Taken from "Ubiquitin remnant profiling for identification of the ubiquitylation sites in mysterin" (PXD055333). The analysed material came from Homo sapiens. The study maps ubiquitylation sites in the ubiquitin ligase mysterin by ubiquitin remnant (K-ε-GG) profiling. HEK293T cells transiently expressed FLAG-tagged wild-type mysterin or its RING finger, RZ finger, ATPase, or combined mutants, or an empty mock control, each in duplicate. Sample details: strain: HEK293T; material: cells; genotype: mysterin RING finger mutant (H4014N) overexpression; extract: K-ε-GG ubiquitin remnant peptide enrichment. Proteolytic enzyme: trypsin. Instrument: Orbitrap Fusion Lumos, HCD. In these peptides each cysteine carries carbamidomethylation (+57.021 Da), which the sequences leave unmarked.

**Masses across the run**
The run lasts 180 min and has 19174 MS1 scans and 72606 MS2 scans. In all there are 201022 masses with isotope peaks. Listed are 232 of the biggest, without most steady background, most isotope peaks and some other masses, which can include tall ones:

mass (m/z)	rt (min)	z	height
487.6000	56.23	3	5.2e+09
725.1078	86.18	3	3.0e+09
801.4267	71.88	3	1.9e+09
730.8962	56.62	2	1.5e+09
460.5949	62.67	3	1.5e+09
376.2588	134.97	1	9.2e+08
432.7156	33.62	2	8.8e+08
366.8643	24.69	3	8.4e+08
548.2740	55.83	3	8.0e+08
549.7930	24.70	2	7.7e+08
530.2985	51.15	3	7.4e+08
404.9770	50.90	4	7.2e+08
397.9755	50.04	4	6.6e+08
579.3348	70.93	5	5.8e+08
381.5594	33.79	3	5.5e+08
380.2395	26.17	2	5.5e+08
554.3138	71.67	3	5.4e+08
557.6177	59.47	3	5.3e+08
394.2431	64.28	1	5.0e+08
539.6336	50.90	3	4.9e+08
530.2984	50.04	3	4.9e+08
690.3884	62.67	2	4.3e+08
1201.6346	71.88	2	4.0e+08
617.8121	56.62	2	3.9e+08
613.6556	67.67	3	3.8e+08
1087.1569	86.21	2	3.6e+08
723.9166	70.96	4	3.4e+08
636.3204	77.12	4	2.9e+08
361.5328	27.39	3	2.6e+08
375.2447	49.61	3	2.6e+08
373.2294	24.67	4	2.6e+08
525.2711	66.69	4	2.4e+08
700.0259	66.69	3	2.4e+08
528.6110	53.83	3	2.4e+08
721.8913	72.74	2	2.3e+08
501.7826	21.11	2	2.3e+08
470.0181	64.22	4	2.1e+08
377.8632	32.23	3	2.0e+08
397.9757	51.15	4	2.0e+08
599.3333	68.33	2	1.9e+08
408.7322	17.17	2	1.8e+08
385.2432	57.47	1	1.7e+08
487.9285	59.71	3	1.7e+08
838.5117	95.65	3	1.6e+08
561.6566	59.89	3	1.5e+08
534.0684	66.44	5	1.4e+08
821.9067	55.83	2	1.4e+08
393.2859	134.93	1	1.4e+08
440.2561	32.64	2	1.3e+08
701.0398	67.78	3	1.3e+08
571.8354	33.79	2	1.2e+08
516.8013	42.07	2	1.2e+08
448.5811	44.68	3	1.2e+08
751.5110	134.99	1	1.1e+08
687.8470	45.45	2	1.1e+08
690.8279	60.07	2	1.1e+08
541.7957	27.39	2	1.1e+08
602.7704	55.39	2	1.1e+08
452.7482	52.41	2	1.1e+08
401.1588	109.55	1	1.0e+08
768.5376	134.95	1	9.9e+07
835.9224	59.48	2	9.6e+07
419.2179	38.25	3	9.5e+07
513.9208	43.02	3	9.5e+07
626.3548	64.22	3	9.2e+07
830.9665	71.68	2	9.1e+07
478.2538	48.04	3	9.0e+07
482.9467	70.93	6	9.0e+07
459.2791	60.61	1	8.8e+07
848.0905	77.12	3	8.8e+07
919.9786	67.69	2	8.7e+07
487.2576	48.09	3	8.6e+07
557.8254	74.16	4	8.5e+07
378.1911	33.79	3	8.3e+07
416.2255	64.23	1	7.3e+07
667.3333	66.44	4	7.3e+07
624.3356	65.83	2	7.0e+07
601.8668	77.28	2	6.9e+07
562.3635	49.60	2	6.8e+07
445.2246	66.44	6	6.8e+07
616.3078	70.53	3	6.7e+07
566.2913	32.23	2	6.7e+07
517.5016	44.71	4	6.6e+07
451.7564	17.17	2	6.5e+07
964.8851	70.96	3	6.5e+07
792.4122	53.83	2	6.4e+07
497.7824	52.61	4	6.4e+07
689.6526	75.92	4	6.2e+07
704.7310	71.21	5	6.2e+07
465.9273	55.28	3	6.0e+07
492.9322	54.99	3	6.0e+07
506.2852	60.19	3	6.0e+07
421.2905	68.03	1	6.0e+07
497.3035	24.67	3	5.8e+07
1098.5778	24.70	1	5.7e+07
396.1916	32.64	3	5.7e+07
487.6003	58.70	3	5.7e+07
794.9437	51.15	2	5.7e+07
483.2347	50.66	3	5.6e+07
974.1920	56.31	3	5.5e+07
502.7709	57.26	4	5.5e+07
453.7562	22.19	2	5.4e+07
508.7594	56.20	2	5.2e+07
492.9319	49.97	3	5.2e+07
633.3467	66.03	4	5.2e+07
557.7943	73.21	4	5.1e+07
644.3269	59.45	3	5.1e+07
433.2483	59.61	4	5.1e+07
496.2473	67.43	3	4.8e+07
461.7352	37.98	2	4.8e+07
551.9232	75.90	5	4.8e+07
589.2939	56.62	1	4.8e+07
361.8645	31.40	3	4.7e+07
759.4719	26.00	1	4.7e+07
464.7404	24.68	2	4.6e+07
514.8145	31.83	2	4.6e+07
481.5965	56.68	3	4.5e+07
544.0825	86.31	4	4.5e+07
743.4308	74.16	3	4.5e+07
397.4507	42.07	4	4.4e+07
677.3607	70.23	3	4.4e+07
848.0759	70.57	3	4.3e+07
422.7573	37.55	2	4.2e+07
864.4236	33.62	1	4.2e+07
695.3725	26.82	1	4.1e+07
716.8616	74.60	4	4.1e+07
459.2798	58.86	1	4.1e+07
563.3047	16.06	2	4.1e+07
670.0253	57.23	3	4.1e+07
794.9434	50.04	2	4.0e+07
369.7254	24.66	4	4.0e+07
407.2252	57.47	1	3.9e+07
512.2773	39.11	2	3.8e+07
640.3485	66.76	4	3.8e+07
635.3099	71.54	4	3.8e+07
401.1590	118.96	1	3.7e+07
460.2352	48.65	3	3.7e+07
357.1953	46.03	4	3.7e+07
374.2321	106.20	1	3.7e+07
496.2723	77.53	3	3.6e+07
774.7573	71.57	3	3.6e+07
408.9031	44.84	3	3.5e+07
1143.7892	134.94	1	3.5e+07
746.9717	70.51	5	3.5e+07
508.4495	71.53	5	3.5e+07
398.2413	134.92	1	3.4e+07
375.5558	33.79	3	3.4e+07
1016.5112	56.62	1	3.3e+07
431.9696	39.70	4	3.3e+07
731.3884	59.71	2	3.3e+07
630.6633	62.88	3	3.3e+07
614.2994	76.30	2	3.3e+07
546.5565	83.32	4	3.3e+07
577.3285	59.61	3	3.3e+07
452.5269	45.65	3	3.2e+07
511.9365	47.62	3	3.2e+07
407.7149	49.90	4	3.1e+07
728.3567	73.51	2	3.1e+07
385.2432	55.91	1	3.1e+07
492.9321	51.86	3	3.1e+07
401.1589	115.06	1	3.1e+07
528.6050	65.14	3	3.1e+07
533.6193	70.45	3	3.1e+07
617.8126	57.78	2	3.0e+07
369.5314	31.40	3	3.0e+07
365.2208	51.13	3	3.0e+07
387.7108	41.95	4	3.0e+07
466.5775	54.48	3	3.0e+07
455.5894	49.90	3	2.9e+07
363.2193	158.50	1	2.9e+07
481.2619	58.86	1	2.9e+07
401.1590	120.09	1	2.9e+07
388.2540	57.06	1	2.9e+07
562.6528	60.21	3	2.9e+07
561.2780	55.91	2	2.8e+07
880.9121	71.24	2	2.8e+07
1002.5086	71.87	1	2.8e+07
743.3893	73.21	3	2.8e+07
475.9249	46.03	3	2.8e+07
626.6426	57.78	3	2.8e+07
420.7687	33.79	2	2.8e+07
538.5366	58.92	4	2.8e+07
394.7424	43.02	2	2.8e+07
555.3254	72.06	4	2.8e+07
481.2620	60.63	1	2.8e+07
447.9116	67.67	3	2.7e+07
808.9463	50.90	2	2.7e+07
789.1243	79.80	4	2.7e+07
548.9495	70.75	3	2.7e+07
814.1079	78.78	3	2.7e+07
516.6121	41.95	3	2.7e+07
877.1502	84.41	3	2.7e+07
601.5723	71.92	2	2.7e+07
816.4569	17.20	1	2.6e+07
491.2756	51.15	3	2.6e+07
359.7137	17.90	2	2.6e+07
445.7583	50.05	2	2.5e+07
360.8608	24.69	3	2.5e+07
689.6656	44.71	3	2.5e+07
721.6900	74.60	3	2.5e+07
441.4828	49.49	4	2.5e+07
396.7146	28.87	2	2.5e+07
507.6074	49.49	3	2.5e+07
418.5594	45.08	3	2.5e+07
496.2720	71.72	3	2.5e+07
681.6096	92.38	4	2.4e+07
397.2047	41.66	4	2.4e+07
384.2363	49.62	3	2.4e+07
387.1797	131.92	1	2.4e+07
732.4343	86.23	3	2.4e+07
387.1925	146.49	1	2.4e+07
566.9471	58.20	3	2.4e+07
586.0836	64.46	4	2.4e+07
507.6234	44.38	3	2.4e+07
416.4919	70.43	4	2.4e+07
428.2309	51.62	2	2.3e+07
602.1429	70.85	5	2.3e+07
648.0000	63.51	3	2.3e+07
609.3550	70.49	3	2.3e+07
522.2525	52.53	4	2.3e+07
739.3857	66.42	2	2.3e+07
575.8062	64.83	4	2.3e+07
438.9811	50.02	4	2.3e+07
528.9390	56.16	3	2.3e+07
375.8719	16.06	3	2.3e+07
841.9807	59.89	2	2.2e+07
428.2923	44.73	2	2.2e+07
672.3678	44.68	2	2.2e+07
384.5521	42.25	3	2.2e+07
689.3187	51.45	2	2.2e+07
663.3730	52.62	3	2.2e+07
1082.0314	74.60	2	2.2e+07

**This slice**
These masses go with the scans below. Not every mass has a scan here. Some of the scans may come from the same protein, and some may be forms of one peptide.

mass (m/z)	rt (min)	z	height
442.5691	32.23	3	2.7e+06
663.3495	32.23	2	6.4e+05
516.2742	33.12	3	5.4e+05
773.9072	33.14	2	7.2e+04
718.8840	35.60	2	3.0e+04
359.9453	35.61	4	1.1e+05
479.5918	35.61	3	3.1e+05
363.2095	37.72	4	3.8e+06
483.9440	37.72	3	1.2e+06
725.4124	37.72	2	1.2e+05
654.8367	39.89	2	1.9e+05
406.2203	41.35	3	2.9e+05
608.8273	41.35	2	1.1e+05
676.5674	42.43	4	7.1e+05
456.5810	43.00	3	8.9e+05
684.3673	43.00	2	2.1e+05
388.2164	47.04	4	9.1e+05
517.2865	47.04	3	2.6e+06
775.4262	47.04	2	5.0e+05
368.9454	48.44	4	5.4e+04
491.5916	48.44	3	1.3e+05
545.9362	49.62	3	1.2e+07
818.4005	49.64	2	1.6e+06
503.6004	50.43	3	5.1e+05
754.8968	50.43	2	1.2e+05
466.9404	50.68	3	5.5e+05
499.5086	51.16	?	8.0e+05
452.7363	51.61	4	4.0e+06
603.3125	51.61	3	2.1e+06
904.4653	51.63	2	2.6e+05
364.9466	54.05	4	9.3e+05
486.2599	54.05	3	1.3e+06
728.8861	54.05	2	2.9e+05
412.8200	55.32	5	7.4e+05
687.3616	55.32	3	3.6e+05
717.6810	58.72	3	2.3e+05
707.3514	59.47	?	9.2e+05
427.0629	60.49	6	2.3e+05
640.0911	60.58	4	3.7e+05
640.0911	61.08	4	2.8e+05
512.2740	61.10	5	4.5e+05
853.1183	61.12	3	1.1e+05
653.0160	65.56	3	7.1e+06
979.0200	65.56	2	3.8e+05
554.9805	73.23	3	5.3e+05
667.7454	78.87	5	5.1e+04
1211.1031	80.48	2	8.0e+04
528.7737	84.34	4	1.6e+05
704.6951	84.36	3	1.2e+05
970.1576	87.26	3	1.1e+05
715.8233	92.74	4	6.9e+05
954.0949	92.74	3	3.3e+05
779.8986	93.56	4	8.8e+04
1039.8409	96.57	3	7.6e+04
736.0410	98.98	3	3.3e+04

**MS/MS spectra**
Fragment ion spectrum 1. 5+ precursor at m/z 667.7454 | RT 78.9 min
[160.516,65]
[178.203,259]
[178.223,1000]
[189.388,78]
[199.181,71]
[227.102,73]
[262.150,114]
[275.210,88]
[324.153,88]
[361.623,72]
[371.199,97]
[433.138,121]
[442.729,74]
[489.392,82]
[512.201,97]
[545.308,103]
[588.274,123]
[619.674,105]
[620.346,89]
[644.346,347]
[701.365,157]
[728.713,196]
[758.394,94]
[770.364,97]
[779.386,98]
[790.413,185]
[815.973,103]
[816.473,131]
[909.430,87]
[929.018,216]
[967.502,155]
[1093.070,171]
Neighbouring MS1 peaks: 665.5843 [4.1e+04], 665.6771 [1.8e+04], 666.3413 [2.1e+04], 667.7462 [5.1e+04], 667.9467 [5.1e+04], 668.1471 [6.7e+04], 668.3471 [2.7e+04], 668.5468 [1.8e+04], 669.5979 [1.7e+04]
Possible identities:
* KLECLPPEPSPDDPESVK[GG]IIFKLPNDSR (leaning, 75%)
* KLECLPPEPSPDDPESVKIIFK[GG]LPNDSR (doubtful, 10%)
From: FAS-associated factor 2 (FAF2, Q96CS3)
Matched peaks under the best match: 262.150 y2+ +SR | 588.274 y5+ +PND | 701.365 y6+ +L | 545.308 y9++ +IFK | 815.973 y13++ | 929.018 y15++ +PE | 619.674 y15+++ | 728.713 y18+++ +PDD | 644.346 b5+ | 371.199 b6++ +P | 967.502 b8+ +PE | 512.201 internal PSPDD | 816.473 y13++ 13C

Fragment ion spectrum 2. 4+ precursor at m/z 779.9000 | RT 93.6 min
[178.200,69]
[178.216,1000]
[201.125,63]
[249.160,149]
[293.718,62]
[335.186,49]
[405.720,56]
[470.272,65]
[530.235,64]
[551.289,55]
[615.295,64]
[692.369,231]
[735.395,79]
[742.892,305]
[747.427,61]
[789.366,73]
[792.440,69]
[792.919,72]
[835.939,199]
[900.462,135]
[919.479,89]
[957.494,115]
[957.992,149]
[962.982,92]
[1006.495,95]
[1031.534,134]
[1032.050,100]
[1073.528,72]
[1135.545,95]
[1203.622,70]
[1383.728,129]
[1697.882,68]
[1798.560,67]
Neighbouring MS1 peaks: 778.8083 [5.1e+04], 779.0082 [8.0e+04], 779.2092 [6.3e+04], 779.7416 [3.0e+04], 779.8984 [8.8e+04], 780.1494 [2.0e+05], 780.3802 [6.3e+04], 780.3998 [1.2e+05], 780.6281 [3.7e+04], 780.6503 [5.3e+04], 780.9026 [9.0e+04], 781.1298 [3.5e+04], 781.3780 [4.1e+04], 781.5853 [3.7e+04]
Possible identities:
* [Acetyl]-MNK[GG]LYIGNLNESVTPADLEKVFAEHK (fairly confident, 90%)
From: Insulin-like growth factor 2 mRNA-binding protein 1 (IGF2BP1, Q9NZI8)
Matched peaks: 1383.728 y12+ | 692.369 y12++ | 742.892 y13++ +T | 792.440 y14++ +V | 835.939 y15++ +S | 900.462 y16++ +E | 957.494 y17++ +N | 530.235 b3+ +[Acetyl]-MNK[GG] | 919.479 b6+ +LYI | 1203.622 b9+ +GNL | 789.366 b5-NH3+ | 1073.528 b8-NH3+ | 470.272 internal NK[GG]L | 957.992 y17++ 13C

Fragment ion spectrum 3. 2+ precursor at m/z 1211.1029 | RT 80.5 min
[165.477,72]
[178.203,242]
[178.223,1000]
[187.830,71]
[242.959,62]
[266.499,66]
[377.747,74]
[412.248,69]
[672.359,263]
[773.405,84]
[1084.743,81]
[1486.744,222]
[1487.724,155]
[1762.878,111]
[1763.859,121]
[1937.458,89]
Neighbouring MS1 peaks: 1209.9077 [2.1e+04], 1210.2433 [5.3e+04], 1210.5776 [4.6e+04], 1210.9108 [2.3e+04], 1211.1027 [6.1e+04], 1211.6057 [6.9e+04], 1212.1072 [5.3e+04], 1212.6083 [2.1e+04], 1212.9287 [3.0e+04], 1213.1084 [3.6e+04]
Possible identities:
* [Acetyl]-M[Oxidation]NK[GG]LYIGNLNESVTPADLEK (tentative, 60%)
From: Insulin-like growth factor 2 mRNA-binding protein 1 (IGF2BP1, Q9NZI8), if the peptide is right
Matched peaks: 672.359 y6+ | 773.405 y7+ +T | 1486.744 y14+ | 1762.878 y16+ +YI

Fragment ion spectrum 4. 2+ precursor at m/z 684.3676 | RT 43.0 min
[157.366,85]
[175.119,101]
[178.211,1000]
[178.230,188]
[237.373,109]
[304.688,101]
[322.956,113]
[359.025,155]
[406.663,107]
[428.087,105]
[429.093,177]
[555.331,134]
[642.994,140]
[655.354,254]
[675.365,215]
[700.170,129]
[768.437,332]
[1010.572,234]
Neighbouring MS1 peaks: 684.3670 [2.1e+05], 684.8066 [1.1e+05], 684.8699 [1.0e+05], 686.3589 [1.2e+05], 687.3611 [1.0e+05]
Possible identities:
* EEVK[GG]LETHIR (confident, 99%)
From: Insulin-like growth factor 2 mRNA-binding protein 1 (IGF2BP1, Q9NZI8)
Matched peaks: 175.119 y1+ +R | 655.354 y5+ | 768.437 y6+ +L | 1010.572 y7+ +K[GG] | 555.331 y8++ +V | 675.365 precursor-H2O++

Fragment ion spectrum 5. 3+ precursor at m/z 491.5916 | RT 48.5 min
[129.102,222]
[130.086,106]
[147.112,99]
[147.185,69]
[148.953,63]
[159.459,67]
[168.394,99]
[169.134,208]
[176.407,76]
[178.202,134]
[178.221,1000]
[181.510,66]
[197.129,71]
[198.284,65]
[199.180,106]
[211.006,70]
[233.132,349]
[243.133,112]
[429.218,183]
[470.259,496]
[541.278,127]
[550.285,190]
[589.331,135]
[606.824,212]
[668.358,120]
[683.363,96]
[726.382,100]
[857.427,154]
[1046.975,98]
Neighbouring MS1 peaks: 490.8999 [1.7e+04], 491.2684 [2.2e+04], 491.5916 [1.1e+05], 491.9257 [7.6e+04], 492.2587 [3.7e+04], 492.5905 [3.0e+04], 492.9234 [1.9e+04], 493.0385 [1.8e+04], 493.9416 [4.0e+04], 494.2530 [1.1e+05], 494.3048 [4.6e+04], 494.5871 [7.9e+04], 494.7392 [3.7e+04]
Possible identities:
* M[Oxidation]ILEIMHK[GG]EAK (confident, 99%)
From: Insulin-like growth factor 2 mRNA-binding protein 1 (IGF2BP1, Q9NZI8)
Matched peaks: 147.112 y1+ +K | 589.331 y4+ +K[GG]EA | 726.382 y5+ +H | 857.427 y6+ +M | 429.218 y6++ | 550.285 y8++ +EI | 606.824 y9++ +L | 129.102 y1-H2O+ | 130.086 y1-NH3+ | 541.278 y8-H2O++ | 197.129 b2-CH4SO+ | 233.132 a2+ | 470.259 precursor-CH4SO+++

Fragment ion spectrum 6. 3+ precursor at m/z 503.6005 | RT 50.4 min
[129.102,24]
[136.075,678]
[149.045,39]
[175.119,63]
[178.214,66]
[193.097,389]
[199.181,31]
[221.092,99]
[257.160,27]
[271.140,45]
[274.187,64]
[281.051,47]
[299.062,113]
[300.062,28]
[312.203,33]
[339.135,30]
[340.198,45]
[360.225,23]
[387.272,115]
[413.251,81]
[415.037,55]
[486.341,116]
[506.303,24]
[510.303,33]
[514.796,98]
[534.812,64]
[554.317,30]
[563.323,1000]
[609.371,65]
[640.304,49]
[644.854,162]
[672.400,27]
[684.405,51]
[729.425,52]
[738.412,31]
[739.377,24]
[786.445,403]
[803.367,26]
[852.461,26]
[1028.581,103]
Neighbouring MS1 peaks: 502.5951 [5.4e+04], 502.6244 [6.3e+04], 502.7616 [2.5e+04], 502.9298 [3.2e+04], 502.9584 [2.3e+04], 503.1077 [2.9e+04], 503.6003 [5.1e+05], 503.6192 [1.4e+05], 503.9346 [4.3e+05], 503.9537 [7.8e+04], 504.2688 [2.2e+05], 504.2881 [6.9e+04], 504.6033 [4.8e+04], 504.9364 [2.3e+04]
Possible identities:
* GYYPK[GG]GGGEVIVR (confident, 99%)
From: RNA 3'-terminal phosphate cyclase (RTCA, O00442)
Matched peaks: 175.119 y1+ +R | 274.187 y2+ +V | 387.272 y3+ +I | 486.341 y4+ +V | 672.400 y6+ +GE | 729.425 y7+ +G | 786.445 y8+ +G | 1028.581 y9+ +K[GG] | 514.796 y9++ | 563.323 y10++ +P | 644.854 y11++ +Y | 221.092 b2+ +GY | 257.160 y2-NH3+ | 554.317 y10-H2O++ | 193.097 a2+ | 312.203 internal PK[GG]-CO | 340.198 internal PK[GG] | 640.304 internal PK[GG]GGGE | 136.075 imm. Y

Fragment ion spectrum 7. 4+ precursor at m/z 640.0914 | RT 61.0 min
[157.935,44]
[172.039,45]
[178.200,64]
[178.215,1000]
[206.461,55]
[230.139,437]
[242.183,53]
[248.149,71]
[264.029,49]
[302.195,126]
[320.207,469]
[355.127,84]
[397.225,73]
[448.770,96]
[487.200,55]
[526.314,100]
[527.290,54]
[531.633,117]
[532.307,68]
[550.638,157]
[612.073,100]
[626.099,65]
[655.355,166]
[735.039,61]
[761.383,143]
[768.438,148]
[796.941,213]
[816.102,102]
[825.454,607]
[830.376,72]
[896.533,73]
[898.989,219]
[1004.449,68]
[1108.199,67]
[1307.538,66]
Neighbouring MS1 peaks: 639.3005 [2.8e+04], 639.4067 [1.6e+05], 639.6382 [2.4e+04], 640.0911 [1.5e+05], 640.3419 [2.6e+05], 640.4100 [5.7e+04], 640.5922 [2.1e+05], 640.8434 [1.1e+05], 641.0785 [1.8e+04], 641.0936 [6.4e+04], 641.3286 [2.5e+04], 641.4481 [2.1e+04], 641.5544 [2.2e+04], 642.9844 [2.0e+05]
Possible identities:
* LKEENFFGPK[GG]EEVKLETHIR (fairly confident, 90%)
From: Insulin-like growth factor 2 mRNA-binding protein 1 (IGF2BP1, Q9NZI8)
Matched peaks: 526.314 y4+ | 655.355 y5+ +E | 768.438 y6+ +L | 896.533 y7+ +K | 448.770 y7++ | 796.941 y12++ | 531.633 y12+++ | 825.454 y13++ +G | 550.638 y13+++ | 898.989 y14++ +F | 242.183 b2+ +LK | 761.383 b6+

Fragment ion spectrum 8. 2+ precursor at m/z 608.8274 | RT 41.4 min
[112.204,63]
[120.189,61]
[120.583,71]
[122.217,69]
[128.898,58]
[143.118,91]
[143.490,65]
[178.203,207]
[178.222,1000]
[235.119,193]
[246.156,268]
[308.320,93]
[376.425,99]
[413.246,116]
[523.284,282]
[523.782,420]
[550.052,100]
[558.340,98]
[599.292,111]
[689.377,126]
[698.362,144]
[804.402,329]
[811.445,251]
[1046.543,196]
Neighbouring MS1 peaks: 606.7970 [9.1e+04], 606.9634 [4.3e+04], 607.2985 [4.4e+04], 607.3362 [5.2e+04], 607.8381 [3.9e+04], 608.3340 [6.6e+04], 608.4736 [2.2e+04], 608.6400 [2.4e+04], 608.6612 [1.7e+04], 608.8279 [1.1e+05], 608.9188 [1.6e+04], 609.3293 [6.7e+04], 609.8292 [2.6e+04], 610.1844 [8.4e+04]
Possible identities:
* VAK[GG]DMAAAAVR (fairly confident, 90%)
From: RNA 3'-terminal phosphate cyclase (RTCA, O00442)
Matched peaks: 558.340 y6+ | 689.377 y7+ +M | 804.402 y8+ +D | 1046.543 y9+ +K[GG] | 523.782 y9++ | 413.246 b3+ +VAK[GG] | 143.118 a2+

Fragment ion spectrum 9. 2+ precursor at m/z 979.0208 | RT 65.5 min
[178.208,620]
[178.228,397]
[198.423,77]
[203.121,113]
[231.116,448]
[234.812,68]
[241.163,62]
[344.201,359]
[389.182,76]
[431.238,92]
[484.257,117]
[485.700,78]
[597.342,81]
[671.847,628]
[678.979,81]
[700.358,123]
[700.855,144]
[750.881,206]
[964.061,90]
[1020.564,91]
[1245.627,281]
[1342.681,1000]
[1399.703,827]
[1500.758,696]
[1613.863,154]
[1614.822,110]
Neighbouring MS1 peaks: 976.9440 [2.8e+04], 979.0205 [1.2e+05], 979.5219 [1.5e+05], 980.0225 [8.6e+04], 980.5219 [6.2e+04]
Possible identities:
* MVIITGPPEAQFK[GG]AQGR (fairly confident, 90%)
From: Insulin-like growth factor 2 mRNA-binding protein 1 (IGF2BP1, Q9NZI8) (or a close relative)
Matched peaks: 431.238 y4+ | 1245.627 y10+ | 1342.681 y11+ +P | 671.847 y11++ | 1399.703 y12+ +G | 700.358 y12++ | 1500.758 y13+ +T | 750.881 y13++ | 231.116 b2+ +MV | 344.201 b3+ +I | 597.342 b6-H2O+ | 203.121 a2+ | 700.855 y12++ 13C

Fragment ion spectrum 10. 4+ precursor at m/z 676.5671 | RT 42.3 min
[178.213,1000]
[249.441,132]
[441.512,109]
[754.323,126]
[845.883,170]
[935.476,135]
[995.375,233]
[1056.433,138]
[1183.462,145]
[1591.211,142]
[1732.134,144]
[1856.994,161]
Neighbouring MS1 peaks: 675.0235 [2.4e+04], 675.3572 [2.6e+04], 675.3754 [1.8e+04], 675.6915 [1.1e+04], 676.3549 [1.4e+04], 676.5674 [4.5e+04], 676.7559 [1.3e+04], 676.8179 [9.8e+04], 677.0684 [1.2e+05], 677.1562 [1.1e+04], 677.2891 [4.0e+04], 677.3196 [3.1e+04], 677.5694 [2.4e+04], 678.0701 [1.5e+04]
Possible identities:
* KENAGAAEK[GG]AISVHSTPEGCSSACK (doubtful, 30%)
* K[GG]ENAGAAEKAISVHSTPEGCSSACK (doubtful, 30%)
From: Insulin-like growth factor 2 mRNA-binding protein 1 (IGF2BP1, Q9NZI8), if the peptide is right
Matched peaks under the best match: 995.375 y9+ | 1183.462 y11+ +ST | 845.883 y16++ | 754.323 b8-NH3+

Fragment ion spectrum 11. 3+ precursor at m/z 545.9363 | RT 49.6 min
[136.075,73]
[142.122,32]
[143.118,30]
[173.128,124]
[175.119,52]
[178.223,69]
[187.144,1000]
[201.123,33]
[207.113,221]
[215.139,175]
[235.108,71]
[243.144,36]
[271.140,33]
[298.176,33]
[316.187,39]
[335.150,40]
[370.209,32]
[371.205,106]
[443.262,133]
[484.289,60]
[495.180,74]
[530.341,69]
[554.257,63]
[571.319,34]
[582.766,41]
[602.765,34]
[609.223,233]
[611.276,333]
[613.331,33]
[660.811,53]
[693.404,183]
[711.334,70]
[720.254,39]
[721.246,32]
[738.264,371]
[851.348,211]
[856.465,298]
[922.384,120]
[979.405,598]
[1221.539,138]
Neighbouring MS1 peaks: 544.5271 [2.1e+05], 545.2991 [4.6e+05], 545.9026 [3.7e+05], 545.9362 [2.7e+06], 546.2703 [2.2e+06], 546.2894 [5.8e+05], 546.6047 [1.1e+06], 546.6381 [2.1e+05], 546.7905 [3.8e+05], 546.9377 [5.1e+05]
Possible identities:
* TITVK[GG]GAIENCCR (confident, 99%)
From: Insulin-like growth factor 2 mRNA-binding protein 1 (IGF2BP1, Q9NZI8)
Matched peaks: 175.119 y1+ +R | 335.150 y2+ +C | 495.180 y3+ +C | 609.223 y4+ +N | 738.264 y5+ +E | 851.348 y6+ +I | 922.384 y7+ +A | 979.405 y8+ +G | 1221.539 y9+ +K[GG] | 611.276 y9++ | 660.811 y10++ +V | 711.334 y11++ +T | 215.139 b2+ +TI | 316.187 b3+ +T | 571.319 b10++ | 720.254 y5-H2O+ | 602.765 y9-NH3++ | 298.176 b3-H2O+ | 187.144 a2+ | 173.128 internal TV-CO | 201.123 internal TV | 371.205 internal K[GG]GA | 443.262 internal TVK[GG] | 484.289 internal K[GG]GAI

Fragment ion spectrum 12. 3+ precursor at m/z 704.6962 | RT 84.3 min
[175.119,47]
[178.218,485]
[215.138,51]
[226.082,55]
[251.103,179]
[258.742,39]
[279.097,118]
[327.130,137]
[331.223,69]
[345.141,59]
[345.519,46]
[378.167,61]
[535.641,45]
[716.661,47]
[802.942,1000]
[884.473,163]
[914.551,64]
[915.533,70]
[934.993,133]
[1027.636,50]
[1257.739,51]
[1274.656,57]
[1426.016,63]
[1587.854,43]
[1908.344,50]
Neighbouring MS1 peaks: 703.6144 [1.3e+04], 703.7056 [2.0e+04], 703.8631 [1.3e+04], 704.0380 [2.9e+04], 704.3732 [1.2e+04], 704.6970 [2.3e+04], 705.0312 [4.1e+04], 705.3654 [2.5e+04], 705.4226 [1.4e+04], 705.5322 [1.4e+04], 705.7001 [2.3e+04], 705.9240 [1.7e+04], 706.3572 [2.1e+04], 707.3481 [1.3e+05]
Possible identities:
* ENTYPFLAMIMLK[GG]DRR (fairly confident, 90%)
From: FAS-associated factor 2 (FAF2, Q96CS3)
Matched peaks: 175.119 y1+ +R | 331.223 y2+ +R | 802.942 y12++ | 884.473 y13++ +Y | 934.993 y14++ +T | 345.141 b3+ +ENT | 1587.854 y12-NH3+ | 226.082 b2-H2O+ | 327.130 b3-H2O+

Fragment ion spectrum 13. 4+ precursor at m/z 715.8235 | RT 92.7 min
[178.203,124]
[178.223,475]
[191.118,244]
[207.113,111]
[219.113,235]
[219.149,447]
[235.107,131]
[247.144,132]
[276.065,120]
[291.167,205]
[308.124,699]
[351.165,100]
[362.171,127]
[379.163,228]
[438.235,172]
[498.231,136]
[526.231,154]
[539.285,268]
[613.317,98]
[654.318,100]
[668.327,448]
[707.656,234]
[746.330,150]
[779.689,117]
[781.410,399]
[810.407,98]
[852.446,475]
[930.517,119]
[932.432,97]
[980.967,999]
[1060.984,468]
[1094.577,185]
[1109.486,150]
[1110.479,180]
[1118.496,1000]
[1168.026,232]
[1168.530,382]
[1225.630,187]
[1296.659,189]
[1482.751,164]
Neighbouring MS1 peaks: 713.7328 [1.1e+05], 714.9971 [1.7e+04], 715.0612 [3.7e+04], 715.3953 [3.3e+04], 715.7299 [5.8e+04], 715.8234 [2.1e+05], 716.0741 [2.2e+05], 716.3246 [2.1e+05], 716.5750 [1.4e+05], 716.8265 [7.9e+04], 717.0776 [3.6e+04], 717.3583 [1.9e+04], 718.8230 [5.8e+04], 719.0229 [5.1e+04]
Possible identities:
* SGYAFVDCPDEHWAMK[GG]AIETFSGK (confident, 99%)
From: Insulin-like growth factor 2 mRNA-binding protein 1 (IGF2BP1, Q9NZI8)
Matched peaks: 291.167 y3+ +SGK | 438.235 y4+ +F | 539.285 y5+ +T | 668.327 y6+ +E | 781.410 y7+ +I | 852.446 y8+ +A | 1094.577 y9+ +K[GG] | 1225.630 y10+ +M | 613.317 y10++ | 1296.659 y11+ +A | 1482.751 y12+ +W | 810.407 y13++ +H | 932.432 y15++ +DE | 980.967 y16++ +P | 654.318 y16+++ | 1060.984 y17++ +C | 707.656 y17+++ | 1118.496 y18++ +D | 1168.026 y19++ +V | 308.124 b3+ +SGY | 379.163 b4+ +A | 526.231 b5+ +F | 1109.486 y18-H2O++ | 351.165 a4+ | 191.118 internal AF-CO | 207.113 internal YA-CO | 219.113 internal AF | 219.149 internal FV-CO | 235.107 internal YA | 247.144 internal FV | 276.065 internal DC | 362.171 internal FVD | 1168.530 y19++ 13C

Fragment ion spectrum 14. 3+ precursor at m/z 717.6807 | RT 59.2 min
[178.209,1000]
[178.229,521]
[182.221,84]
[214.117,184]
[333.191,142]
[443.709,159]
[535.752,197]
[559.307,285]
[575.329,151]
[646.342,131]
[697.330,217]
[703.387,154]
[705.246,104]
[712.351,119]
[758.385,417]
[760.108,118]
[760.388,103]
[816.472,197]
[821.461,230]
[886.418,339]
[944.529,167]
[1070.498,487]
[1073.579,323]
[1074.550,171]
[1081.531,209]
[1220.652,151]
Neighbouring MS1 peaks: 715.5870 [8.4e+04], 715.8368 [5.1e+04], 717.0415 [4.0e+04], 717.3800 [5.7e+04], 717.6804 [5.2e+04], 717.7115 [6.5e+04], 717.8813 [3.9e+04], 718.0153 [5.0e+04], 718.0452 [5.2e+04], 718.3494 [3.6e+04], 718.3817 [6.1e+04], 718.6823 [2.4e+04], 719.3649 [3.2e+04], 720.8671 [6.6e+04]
Possible identities:
* K[GG]LECLPPEPSPDDPESVK (tentative, 60%)
From: FAS-associated factor 2 (FAF2, Q96CS3), if the peptide is right
Matched peaks: 559.307 y5+ | 886.418 y8+ +PDD | 443.709 y8++ | 1070.498 y10+ +PS | 535.752 y10++ | 697.330 y13++ +PPE | 758.385 b5+ | 1081.531 b8+ +PPE

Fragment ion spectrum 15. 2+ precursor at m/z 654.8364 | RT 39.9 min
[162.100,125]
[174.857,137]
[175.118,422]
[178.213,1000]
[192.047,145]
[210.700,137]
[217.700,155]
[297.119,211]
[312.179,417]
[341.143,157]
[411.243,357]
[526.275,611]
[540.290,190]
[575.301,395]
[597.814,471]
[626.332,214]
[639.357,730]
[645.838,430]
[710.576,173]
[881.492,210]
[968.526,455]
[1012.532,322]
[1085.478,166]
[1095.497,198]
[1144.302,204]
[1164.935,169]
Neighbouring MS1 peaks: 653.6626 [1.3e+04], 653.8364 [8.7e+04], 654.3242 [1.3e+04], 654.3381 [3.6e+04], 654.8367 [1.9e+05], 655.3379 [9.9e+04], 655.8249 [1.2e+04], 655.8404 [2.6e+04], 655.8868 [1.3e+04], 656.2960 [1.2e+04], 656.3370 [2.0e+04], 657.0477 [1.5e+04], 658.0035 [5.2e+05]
Possible identities:
* [Gln->pyro-Glu]-QTQSK[GG]IDVHR (confident, 99%)
From: Insulin-like growth factor 2 mRNA-binding protein 1 (IGF2BP1, Q9NZI8) (or a close relative)
Matched peaks: 175.118 y1+ +R | 312.179 y2+ +H | 411.243 y3+ +V | 526.275 y4+ +D | 639.357 y5+ +I | 881.492 y6+ +K[GG] | 968.526 y7+ +S | 341.143 b3+ +[Gln->pyro-Glu]-QTQ | 540.290 y8-NH3++ | 645.838 precursor-H2O++

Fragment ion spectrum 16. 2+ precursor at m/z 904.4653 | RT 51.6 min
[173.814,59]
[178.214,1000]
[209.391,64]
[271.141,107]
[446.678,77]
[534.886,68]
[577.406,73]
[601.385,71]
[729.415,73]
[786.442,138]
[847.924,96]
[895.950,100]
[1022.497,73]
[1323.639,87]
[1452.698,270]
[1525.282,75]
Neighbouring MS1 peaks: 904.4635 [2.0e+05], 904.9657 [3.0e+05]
Possible identities:
* LK[GG]EENFFGPKEEVK (fairly confident, 90%)
From: Insulin-like growth factor 2 mRNA-binding protein 1 (IGF2BP1, Q9NZI8)
Matched peaks: 729.415 y6+ | 786.442 y7+ +G | 1452.698 y12+ | 847.924 y13++ +K[GG] | 1022.497 b7+ | 895.950 precursor-NH3++

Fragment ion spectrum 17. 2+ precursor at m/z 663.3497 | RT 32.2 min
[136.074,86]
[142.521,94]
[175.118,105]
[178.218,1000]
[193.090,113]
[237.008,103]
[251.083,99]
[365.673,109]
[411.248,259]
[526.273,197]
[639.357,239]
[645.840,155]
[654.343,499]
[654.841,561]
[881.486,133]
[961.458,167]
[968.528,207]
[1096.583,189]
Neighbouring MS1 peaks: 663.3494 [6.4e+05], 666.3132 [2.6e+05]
Against scan 15, this peptide measures about 17.03 Da heavier. Recurring here: that scan's y1+, y3+, y4+, y5+, y6+ and y7+.
Possible identities:
* QTQSK[GG]IDVHR (confident, 99%)
From: Insulin-like growth factor 2 mRNA-binding protein 1 (IGF2BP1, Q9NZI8) (or a close relative)
Matched peaks: 175.118 y1+ +R | 411.248 y3+ +VH | 526.273 y4+ +D | 639.357 y5+ +I | 881.486 y6+ +K[GG] | 968.528 y7+ +S | 1096.583 y8+ +Q | 654.343 precursor-H2O++ | 654.841 precursor-NH3++

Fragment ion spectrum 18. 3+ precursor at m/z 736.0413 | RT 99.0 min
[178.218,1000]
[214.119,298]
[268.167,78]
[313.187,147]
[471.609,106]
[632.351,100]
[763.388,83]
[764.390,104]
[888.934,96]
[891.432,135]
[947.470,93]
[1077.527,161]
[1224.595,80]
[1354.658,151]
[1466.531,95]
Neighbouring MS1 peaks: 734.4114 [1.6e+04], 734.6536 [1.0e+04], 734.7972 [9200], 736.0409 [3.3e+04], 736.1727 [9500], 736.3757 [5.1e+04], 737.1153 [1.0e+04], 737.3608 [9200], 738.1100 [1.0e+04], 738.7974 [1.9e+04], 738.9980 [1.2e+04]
Possible identities:
* VNVVEALQEFWQMK[GG]QSR (fairly confident, 90%)
From: LIX1-like protein (LIX1L, Q8IVB5)
Matched peaks: 632.351 y4+ | 763.388 y5+ +M | 1077.527 y7+ +WQ | 1224.595 y8+ +F | 947.470 y14++ | 214.119 b2+ +VN | 313.187 b3+ +V | 888.934 y13-H2O++

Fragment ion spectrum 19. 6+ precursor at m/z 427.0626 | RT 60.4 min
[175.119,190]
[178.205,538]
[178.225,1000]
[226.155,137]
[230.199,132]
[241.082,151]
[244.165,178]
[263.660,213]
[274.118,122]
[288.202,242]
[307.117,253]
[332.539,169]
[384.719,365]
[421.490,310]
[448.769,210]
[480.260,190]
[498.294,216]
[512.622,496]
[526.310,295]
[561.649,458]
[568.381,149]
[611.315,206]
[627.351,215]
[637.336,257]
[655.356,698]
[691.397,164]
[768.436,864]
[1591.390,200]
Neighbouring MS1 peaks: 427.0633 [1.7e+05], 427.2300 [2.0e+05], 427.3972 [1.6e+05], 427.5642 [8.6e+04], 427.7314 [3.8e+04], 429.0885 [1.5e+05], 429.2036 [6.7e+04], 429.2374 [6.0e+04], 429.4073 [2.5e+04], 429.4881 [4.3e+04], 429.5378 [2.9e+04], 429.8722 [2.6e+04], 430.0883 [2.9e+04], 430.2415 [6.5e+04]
The same neutral mass as scan 7, in a different charge state. A modification may sit on another residue here, which would move the fragments between the two sites. Shared peaks include that scan's y4+, y5+, y6+ and y7++.
Possible identities:
* LK[GG]EENFFGPKEEVKLETHIR (fairly confident, 90%)
* LKEENFFGPK[GG]EEVKLETHIR (doubtful, 10%)
From: Insulin-like growth factor 2 mRNA-binding protein 1 (IGF2BP1, Q9NZI8)
Matched peaks under the best match: 175.119 y1+ +R | 288.202 y2+ +I | 526.310 y4+ +TH | 263.660 y4++ | 655.356 y5+ +E | 768.436 y6+ +L | 384.719 y6++ | 448.769 y7++ +K | 498.294 y8++ +V | 332.539 y8+++ | 627.351 y10++ +EE | 691.397 y11++ +K | 512.622 y13+++ +GP | 561.649 y14+++ +F | 637.336 y5-H2O+ | 226.155 internal PK

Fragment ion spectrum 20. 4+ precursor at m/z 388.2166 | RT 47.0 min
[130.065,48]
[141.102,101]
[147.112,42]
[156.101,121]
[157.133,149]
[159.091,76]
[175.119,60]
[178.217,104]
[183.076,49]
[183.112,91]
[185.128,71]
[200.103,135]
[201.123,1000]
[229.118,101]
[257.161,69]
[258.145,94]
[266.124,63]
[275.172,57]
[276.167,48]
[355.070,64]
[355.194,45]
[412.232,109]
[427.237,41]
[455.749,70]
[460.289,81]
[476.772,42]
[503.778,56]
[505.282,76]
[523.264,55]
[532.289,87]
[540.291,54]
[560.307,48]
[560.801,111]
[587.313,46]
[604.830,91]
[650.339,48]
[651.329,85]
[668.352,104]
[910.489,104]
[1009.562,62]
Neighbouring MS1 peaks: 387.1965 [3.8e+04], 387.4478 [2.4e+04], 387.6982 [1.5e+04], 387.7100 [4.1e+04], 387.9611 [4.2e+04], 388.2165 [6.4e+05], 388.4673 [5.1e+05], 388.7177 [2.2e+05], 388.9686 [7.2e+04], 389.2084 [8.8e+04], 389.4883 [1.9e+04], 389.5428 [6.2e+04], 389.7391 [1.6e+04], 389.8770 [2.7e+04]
Possible identities:
* DILAQVK[GG]QQHQK (confident, 99%)
From: Insulin-like growth factor 2 mRNA-binding protein 1 (IGF2BP1, Q9NZI8)
Matched peaks: 147.112 y1+ +K | 275.172 y2+ +Q | 412.232 y3+ +H | 540.291 y4+ +Q | 668.352 y5+ +Q | 910.489 y6+ +K[GG] | 455.749 y6++ | 1009.562 y7+ +V | 505.282 y7++ | 604.830 y9++ +AQ | 229.118 b2+ +DI | 257.161 y2-H2O+ | 258.145 y2-NH3+ | 523.264 y4-NH3+ | 651.329 y5-NH3+ | 201.123 a2+ | 157.133 internal LA-CO | 185.128 internal LA | 200.103 internal AQ | 266.124 internal QH

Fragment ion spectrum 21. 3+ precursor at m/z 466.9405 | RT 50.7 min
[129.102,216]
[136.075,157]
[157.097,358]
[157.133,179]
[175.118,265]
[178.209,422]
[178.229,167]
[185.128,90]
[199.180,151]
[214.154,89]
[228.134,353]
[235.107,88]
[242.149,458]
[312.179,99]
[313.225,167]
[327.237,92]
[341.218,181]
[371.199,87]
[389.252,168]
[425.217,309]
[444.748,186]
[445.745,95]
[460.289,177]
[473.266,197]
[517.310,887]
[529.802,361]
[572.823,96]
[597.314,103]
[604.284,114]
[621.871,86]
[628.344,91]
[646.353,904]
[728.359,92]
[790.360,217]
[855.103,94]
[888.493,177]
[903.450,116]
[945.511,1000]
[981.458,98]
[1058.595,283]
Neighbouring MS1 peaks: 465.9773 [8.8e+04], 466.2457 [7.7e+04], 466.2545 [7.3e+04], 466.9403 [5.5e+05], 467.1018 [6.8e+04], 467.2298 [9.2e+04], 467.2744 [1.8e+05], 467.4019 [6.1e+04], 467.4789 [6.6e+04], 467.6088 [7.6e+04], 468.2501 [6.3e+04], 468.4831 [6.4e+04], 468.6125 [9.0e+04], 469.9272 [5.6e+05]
Possible identities:
* VGAIIGK[GG]EGATIR (confident, 99%)
From: Insulin-like growth factor 2 mRNA-binding protein 1 (IGF2BP1, Q9NZI8) (or a close relative)
Matched peaks: 175.118 y1+ +R | 389.252 y3+ +TI | 460.289 y4+ +A | 517.310 y5+ +G | 646.353 y6+ +E | 888.493 y7+ +K[GG] | 444.748 y7++ | 945.511 y8+ +G | 1058.595 y9+ +I | 529.802 y9++ | 157.097 b2+ +VG | 228.134 b3+ +A | 341.218 b4+ +I | 628.344 y6-H2O+ | 129.102 a2+ | 313.225 a4+ | 157.133 internal AI-CO | 185.128 internal AI | 242.149 internal GAI

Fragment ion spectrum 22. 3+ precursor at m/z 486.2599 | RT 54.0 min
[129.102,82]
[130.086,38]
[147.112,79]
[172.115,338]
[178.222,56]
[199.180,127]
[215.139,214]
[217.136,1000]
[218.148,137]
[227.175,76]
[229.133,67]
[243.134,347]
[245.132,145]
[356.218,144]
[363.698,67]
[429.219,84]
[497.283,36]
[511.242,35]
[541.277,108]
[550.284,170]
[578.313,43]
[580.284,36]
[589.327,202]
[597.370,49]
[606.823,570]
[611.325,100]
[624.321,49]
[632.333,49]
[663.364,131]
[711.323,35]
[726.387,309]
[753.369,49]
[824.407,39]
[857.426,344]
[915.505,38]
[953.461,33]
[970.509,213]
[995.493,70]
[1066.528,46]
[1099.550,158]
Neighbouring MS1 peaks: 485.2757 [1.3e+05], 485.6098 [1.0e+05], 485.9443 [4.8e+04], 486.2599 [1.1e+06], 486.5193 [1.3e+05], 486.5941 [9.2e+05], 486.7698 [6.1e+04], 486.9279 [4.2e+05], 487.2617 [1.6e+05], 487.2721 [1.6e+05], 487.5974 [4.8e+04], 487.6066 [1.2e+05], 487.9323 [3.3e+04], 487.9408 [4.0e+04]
Against scan 5, this peptide measures about 16.00 Da lighter. Shared peaks include scan 5's y1+, y4+, y5+, y6+, y6++, y8++ and y9++.
Possible identities:
* MILEIMHK[GG]EAK (confident, 99%)
From: Insulin-like growth factor 2 mRNA-binding protein 1 (IGF2BP1, Q9NZI8)
Matched peaks: 147.112 y1+ +K | 218.148 y2+ +A | 589.327 y4+ +K[GG]E | 726.387 y5+ +H | 363.698 y5++ | 857.426 y6+ +M | 429.219 y6++ | 970.509 y7+ +I | 1099.550 y8+ +E | 550.284 y8++ | 606.823 y9++ +L | 663.364 y10++ +I | 245.132 b2+ +MI | 129.102 y1-H2O+ | 130.086 y1-NH3+ | 541.277 y8-H2O++ | 217.136 a2+ | 199.180 internal IL-CO | 215.139 internal LE-CO | 227.175 internal IL | 243.134 internal LE | 356.218 internal ILE | 511.242 internal MHK[GG] | 580.284 internal HK[GG]EA

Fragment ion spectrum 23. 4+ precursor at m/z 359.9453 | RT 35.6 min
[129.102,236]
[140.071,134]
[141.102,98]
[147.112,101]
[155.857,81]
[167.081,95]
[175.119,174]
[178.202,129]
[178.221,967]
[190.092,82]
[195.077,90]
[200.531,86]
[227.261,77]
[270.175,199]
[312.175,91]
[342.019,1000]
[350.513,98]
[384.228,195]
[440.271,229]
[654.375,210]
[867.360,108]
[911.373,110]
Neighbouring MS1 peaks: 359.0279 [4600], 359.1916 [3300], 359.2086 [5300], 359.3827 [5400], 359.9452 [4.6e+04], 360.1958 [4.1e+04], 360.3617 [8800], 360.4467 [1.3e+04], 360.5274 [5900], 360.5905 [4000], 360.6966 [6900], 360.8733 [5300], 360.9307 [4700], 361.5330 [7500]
Possible identities:
* [Gln->pyro-Glu]-QTQSK[GG]IDVHRK (confident, 99%)
From: Insulin-like growth factor 2 mRNA-binding protein 1 (IGF2BP1, Q9NZI8) (or a close relative)
Matched peaks: 147.112 y1+ +K | 440.271 y3+ +HR | 270.175 y4++ +V | 384.228 y6++ +ID | 129.102 y1-H2O+ | 195.077 b2-H2O+

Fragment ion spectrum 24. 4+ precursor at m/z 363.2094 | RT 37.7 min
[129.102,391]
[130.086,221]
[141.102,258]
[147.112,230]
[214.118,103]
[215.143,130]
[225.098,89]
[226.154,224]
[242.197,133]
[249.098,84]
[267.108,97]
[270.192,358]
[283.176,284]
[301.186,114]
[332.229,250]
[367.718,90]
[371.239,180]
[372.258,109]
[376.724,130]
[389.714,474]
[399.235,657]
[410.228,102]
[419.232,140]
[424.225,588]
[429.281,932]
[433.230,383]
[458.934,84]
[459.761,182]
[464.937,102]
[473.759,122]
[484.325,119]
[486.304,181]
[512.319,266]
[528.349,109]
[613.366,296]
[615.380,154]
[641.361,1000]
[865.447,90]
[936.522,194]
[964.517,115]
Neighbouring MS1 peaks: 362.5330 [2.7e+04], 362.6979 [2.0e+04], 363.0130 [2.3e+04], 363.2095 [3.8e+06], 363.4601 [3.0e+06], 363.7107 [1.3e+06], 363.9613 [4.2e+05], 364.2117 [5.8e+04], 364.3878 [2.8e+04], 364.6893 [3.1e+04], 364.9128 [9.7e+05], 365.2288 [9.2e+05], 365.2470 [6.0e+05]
Possible identities:
* RLEIEHSVPK[GG]K (confident, 99%)
From: Insulin-like growth factor 2 mRNA-binding protein 1 (IGF2BP1, Q9NZI8)
Matched peaks: 147.112 y1+ +K | 486.304 y3+ +PK[GG] | 270.192 b2+ +RL | 399.235 b3+ +E | 512.319 b4+ +I | 641.361 b5+ +E | 389.714 b6++ +H | 865.447 b7+ +S | 433.230 b7++ | 964.517 b8+ +V | 129.102 y1-H2O+ | 130.086 y1-NH3+ | 424.225 b7-H2O++ | 473.759 b8-H2O++ | 242.197 a2+ | 371.239 a3+ | 484.325 a4+ | 613.366 a5+ | 936.522 a8+ | 225.098 internal HS | 249.098 internal EH-H2O | 267.108 internal EH

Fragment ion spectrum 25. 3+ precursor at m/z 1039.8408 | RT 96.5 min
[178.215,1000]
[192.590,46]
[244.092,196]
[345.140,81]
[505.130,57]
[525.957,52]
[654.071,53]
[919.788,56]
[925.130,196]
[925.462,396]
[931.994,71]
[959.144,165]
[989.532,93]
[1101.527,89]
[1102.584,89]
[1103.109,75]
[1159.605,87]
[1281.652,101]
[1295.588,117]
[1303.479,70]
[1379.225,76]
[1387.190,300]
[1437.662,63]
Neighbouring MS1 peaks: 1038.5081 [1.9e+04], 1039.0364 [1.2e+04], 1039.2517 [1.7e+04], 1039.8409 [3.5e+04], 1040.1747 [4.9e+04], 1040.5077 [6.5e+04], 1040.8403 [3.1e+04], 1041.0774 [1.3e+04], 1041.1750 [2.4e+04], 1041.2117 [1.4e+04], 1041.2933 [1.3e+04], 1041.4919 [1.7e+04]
Possible identities:
* DQTPDENDQVIVK[GG]IIGHFYASQMAQR (tentative, 60%)
From: Insulin-like growth factor 2 mRNA-binding protein 1 (IGF2BP1, Q9NZI8), if the peptide is right
Matched peaks: 1101.527 y9+ | 1295.588 y11+ +GH | 931.994 y15++ | 1159.605 y19++ | 1387.190 y23++ | 925.130 y23+++ | 244.092 b2+ +DQ | 345.140 b3+ +T | 925.462 y23+++ 13C

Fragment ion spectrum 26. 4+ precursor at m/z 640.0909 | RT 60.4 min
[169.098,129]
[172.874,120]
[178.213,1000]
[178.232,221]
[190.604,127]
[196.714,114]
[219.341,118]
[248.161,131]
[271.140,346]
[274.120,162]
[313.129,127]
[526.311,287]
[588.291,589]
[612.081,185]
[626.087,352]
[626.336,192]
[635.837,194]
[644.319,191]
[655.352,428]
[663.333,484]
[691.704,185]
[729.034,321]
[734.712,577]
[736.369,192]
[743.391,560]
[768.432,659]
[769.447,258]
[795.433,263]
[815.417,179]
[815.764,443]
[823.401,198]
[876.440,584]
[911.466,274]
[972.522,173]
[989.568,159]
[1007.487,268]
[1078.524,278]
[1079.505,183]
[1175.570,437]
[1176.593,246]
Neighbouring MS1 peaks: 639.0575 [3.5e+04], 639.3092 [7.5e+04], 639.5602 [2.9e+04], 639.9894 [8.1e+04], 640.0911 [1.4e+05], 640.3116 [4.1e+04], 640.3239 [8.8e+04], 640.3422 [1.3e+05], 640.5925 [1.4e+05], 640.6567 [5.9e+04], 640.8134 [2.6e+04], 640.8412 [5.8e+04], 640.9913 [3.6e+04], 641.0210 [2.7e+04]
Possible identities:
* LK[GG]EENFFGPKEEVKLETHIR (tentative, 45%)
* LKEENFFGPKEEVK[GG]LETHIR (doubtful, 25%)
* LKEENFFGPK[GG]EEVKLETHIR (doubtful, 20%)
From: Insulin-like growth factor 2 mRNA-binding protein 1 (IGF2BP1, Q9NZI8)
Matched peaks under the best match: 526.311 y4+ | 655.352 y5+ +E | 768.432 y6+ +L | 972.522 y16++ | 691.704 y17+++ +E | 734.712 y18+++ +E | 815.417 y19+++ +K[GG] | 1079.505 b8+ | 644.319 b10-NH3++ | 635.837 precursor-NH3++++

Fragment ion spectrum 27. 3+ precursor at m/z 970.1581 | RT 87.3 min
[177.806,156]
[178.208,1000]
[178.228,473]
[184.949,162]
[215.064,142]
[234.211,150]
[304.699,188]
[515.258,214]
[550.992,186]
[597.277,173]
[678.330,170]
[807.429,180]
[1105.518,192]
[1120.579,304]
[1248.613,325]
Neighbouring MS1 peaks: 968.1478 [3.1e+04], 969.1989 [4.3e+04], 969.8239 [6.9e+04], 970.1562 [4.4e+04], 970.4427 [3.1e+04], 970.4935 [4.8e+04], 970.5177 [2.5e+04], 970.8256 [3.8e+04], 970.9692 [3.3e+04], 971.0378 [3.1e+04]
Possible identities:
* VEQDTETK[GG]ITISSLQDLTLYNPER selected as M+1 (tentative, 60%)
From: Insulin-like growth factor 2 mRNA-binding protein 1 (IGF2BP1, Q9NZI8), if the peptide is right
Matched peaks: 515.258 y4+ | 678.330 y5+ +Y | 1120.579 y9+ | 1248.613 y10+ +Q

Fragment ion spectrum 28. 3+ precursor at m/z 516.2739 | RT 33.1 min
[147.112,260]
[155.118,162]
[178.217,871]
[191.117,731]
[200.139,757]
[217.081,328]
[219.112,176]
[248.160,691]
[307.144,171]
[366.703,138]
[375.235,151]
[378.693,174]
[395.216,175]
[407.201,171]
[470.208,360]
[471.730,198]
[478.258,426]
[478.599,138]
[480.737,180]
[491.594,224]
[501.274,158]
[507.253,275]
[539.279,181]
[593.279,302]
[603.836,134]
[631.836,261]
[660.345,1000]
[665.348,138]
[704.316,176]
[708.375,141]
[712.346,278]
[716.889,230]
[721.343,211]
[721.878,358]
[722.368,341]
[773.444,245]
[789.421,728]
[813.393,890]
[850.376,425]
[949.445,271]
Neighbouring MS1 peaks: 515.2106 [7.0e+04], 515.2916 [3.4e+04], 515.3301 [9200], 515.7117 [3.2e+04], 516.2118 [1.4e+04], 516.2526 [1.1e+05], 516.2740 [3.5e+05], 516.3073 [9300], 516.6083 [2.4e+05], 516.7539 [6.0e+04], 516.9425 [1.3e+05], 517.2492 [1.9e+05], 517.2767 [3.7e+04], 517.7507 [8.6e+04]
Possible identities:
* NLK[GG]KVEQDTETK (fairly confident, 90%)
* NLKK[GG]VEQDTETK (doubtful, 10%)
From: Insulin-like growth factor 2 mRNA-binding protein 1 (IGF2BP1, Q9NZI8)
Matched peaks under the best match: 147.112 y1+ +K | 248.160 y2+ +T | 478.258 y4+ +TE | 593.279 y5+ +D | 721.343 y6+ +Q | 850.376 y7+ +E | 949.445 y8+ +V | 539.279 y9++ +K | 660.345 y10++ +K[GG] | 716.889 y11++ +L | 704.316 y6-NH3+ | 708.375 y11-NH3++ | 200.139 a2+

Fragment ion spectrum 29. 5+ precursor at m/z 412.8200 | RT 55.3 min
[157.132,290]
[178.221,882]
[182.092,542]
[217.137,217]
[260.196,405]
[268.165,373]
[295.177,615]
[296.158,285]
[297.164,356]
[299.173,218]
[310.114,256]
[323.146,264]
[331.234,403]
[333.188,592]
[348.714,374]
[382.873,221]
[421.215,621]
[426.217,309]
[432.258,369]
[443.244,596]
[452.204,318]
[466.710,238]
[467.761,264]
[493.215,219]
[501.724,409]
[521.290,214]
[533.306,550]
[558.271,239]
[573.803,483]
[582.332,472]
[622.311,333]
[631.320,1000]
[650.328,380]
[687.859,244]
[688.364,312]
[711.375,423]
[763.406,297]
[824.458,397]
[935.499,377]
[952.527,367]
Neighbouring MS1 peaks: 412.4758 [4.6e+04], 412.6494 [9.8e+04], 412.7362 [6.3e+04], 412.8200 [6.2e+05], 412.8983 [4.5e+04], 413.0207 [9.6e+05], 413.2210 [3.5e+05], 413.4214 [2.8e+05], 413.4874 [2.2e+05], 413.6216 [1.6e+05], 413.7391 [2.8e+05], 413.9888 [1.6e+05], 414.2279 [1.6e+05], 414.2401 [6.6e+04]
Possible identities:
* QAIMK[GG]LN[Deamidated]GHQLENHALK (fairly confident, 90%)
From: Insulin-like growth factor 2 mRNA-binding protein 1 (IGF2BP1, Q9NZI8)
Matched peaks: 260.196 y2+ +LK | 331.234 y3+ +A | 582.332 y5+ +NH | 711.375 y6+ +E | 824.458 y7+ +L | 952.527 y8+ +Q | 573.803 y10++ +GH | 382.873 y10+++ | 631.320 y11++ +N[Deamidated] | 421.215 y11+++ | 687.859 y12++ +L | 935.499 y8-NH3+ | 467.761 y8-H2O++ | 622.311 y11-H2O++ | 182.092 b2-H2O+ | 295.177 b3-H2O+ | 296.158 b3-NH3+ | 426.217 b4-H2O+ | 310.114 internal N[Deamidated]GH | 323.146 internal GHQ | 688.364 y12++ 13C

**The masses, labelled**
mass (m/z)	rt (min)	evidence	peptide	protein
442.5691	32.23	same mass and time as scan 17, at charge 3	QTQSK[GG]IDVHR	IGF2BP1 (or a close relative)
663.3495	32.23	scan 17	QTQSK[GG]IDVHR	IGF2BP1 (or a close relative)
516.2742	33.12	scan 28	NLK[GG]KVEQDTETK (site uncertain)	IGF2BP1
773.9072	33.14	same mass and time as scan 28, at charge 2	NLK[GG]KVEQDTETK (site uncertain)	IGF2BP1
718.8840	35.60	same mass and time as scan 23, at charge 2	[Gln->pyro-Glu]-QTQSK[GG]IDVHRK	IGF2BP1 (or a close relative)
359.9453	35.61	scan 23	[Gln->pyro-Glu]-QTQSK[GG]IDVHRK	IGF2BP1 (or a close relative)
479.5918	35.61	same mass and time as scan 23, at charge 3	[Gln->pyro-Glu]-QTQSK[GG]IDVHRK	IGF2BP1 (or a close relative)
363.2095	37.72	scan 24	RLEIEHSVPK[GG]K	IGF2BP1
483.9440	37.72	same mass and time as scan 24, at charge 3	RLEIEHSVPK[GG]K	IGF2BP1
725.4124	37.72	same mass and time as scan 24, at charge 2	RLEIEHSVPK[GG]K	IGF2BP1
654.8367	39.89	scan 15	[Gln->pyro-Glu]-QTQSK[GG]IDVHR	IGF2BP1 (or a close relative)
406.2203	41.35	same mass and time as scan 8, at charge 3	VAK[GG]DMAAAAVR	RTCA
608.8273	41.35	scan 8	VAK[GG]DMAAAAVR	RTCA
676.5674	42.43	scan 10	KENAGAAEK[GG]AISVHSTPEGCSSACK (only a guess)	IGF2BP1, if the peptide is right
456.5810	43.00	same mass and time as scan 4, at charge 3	EEVK[GG]LETHIR	IGF2BP1
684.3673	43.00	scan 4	EEVK[GG]LETHIR	IGF2BP1
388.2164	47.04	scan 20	DILAQVK[GG]QQHQK	IGF2BP1
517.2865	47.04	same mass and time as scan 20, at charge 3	DILAQVK[GG]QQHQK	IGF2BP1
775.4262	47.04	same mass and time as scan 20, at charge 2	DILAQVK[GG]QQHQK	IGF2BP1
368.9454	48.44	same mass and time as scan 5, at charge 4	M[Oxidation]ILEIMHK[GG]EAK	IGF2BP1
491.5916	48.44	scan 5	M[Oxidation]ILEIMHK[GG]EAK	IGF2BP1
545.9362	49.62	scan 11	TITVK[GG]GAIENCCR	IGF2BP1
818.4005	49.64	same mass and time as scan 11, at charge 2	TITVK[GG]GAIENCCR	IGF2BP1
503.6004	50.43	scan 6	GYYPK[GG]GGGEVIVR	RTCA
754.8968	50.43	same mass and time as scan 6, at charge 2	GYYPK[GG]GGGEVIVR	RTCA
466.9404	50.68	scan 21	VGAIIGK[GG]EGATIR	IGF2BP1 (or a close relative)
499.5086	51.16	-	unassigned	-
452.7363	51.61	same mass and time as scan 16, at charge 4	LK[GG]EENFFGPKEEVK	IGF2BP1
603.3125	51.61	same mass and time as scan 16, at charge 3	LK[GG]EENFFGPKEEVK	IGF2BP1
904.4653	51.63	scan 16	LK[GG]EENFFGPKEEVK	IGF2BP1
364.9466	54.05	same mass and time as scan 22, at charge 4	MILEIMHK[GG]EAK	IGF2BP1
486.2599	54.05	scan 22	MILEIMHK[GG]EAK	IGF2BP1
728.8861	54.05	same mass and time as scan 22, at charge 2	MILEIMHK[GG]EAK	IGF2BP1
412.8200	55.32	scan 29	QAIMK[GG]LN[Deamidated]GHQLENHALK	IGF2BP1
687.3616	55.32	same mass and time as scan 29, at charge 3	QAIMK[GG]LN[Deamidated]GHQLENHALK	IGF2BP1
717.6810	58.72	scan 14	K[GG]LECLPPEPSPDDPESVK (uncertain)	FAF2, if the peptide is right
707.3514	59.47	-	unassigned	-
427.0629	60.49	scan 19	LK[GG]EENFFGPKEEVKLETHIR (site uncertain)	IGF2BP1
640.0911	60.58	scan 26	LK[GG]EENFFGPKEEVKLETHIR (site uncertain)	IGF2BP1
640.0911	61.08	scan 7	LKEENFFGPK[GG]EEVKLETHIR	IGF2BP1
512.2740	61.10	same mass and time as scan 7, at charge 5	LKEENFFGPK[GG]EEVKLETHIR	IGF2BP1
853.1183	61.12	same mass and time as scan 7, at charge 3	LKEENFFGPK[GG]EEVKLETHIR	IGF2BP1
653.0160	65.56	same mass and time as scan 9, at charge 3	MVIITGPPEAQFK[GG]AQGR	IGF2BP1 (or a close relative)
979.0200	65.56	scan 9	MVIITGPPEAQFK[GG]AQGR	IGF2BP1 (or a close relative)
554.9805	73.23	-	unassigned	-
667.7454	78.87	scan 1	KLECLPPEPSPDDPESVK[GG]IIFKLPNDSR (site uncertain)	FAF2
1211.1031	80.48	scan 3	[Acetyl]-M[Oxidation]NK[GG]LYIGNLNESVTPADLEK (uncertain)	IGF2BP1, if the peptide is right
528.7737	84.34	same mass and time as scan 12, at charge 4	ENTYPFLAMIMLK[GG]DRR	FAF2
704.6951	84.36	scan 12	ENTYPFLAMIMLK[GG]DRR	FAF2
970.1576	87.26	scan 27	VEQDTETK[GG]ITISSLQDLTLYNPER selected as M+1 (uncertain)	IGF2BP1, if the peptide is right
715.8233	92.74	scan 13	SGYAFVDCPDEHWAMK[GG]AIETFSGK	IGF2BP1
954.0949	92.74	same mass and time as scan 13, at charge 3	SGYAFVDCPDEHWAMK[GG]AIETFSGK	IGF2BP1
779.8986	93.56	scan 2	[Acetyl]-MNK[GG]LYIGNLNESVTPADLEKVFAEHK	IGF2BP1
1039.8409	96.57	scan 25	DQTPDENDQVIVK[GG]IIGHFYASQMAQR (uncertain)	IGF2BP1, if the peptide is right
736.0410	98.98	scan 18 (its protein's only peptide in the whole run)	VNVVEALQEFWQMK[GG]QSR	LIX1L (rests on one peptide)

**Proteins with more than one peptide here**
- Scans 1 and 12: 2 peptides of FAS-associated factor 2 (FAF2, Q96CS3). These scans cover residues 227-242 and 346-373 of its 445 residues. Scan 14 may belong here too.
- Scans 2, 4, 5, 7, 9, 11, 13, 15, 16, 17, 19, 20, 21, 22, 23, 24, 26, 28 and 29: 15 peptides of Insulin-like growth factor 2 mRNA-binding protein 1 (IGF2BP1, Q9NZI8). These scans cover residues 1-26, 37-60, 67-77, 134-150, 207-219, 224-234, 259-269, 298-309, 326-338, 453-469, 474-493 and 555-566 of its 577 residues. 4 of the peptides could also come from a close relative. Scans 3, 10, 25 and 27 may belong here too.
- Scans 6 and 8: 2 peptides of RNA 3'-terminal phosphate cyclase (RTCA, O00442). These scans cover residues 159-171 and 206-216 of its 366 residues.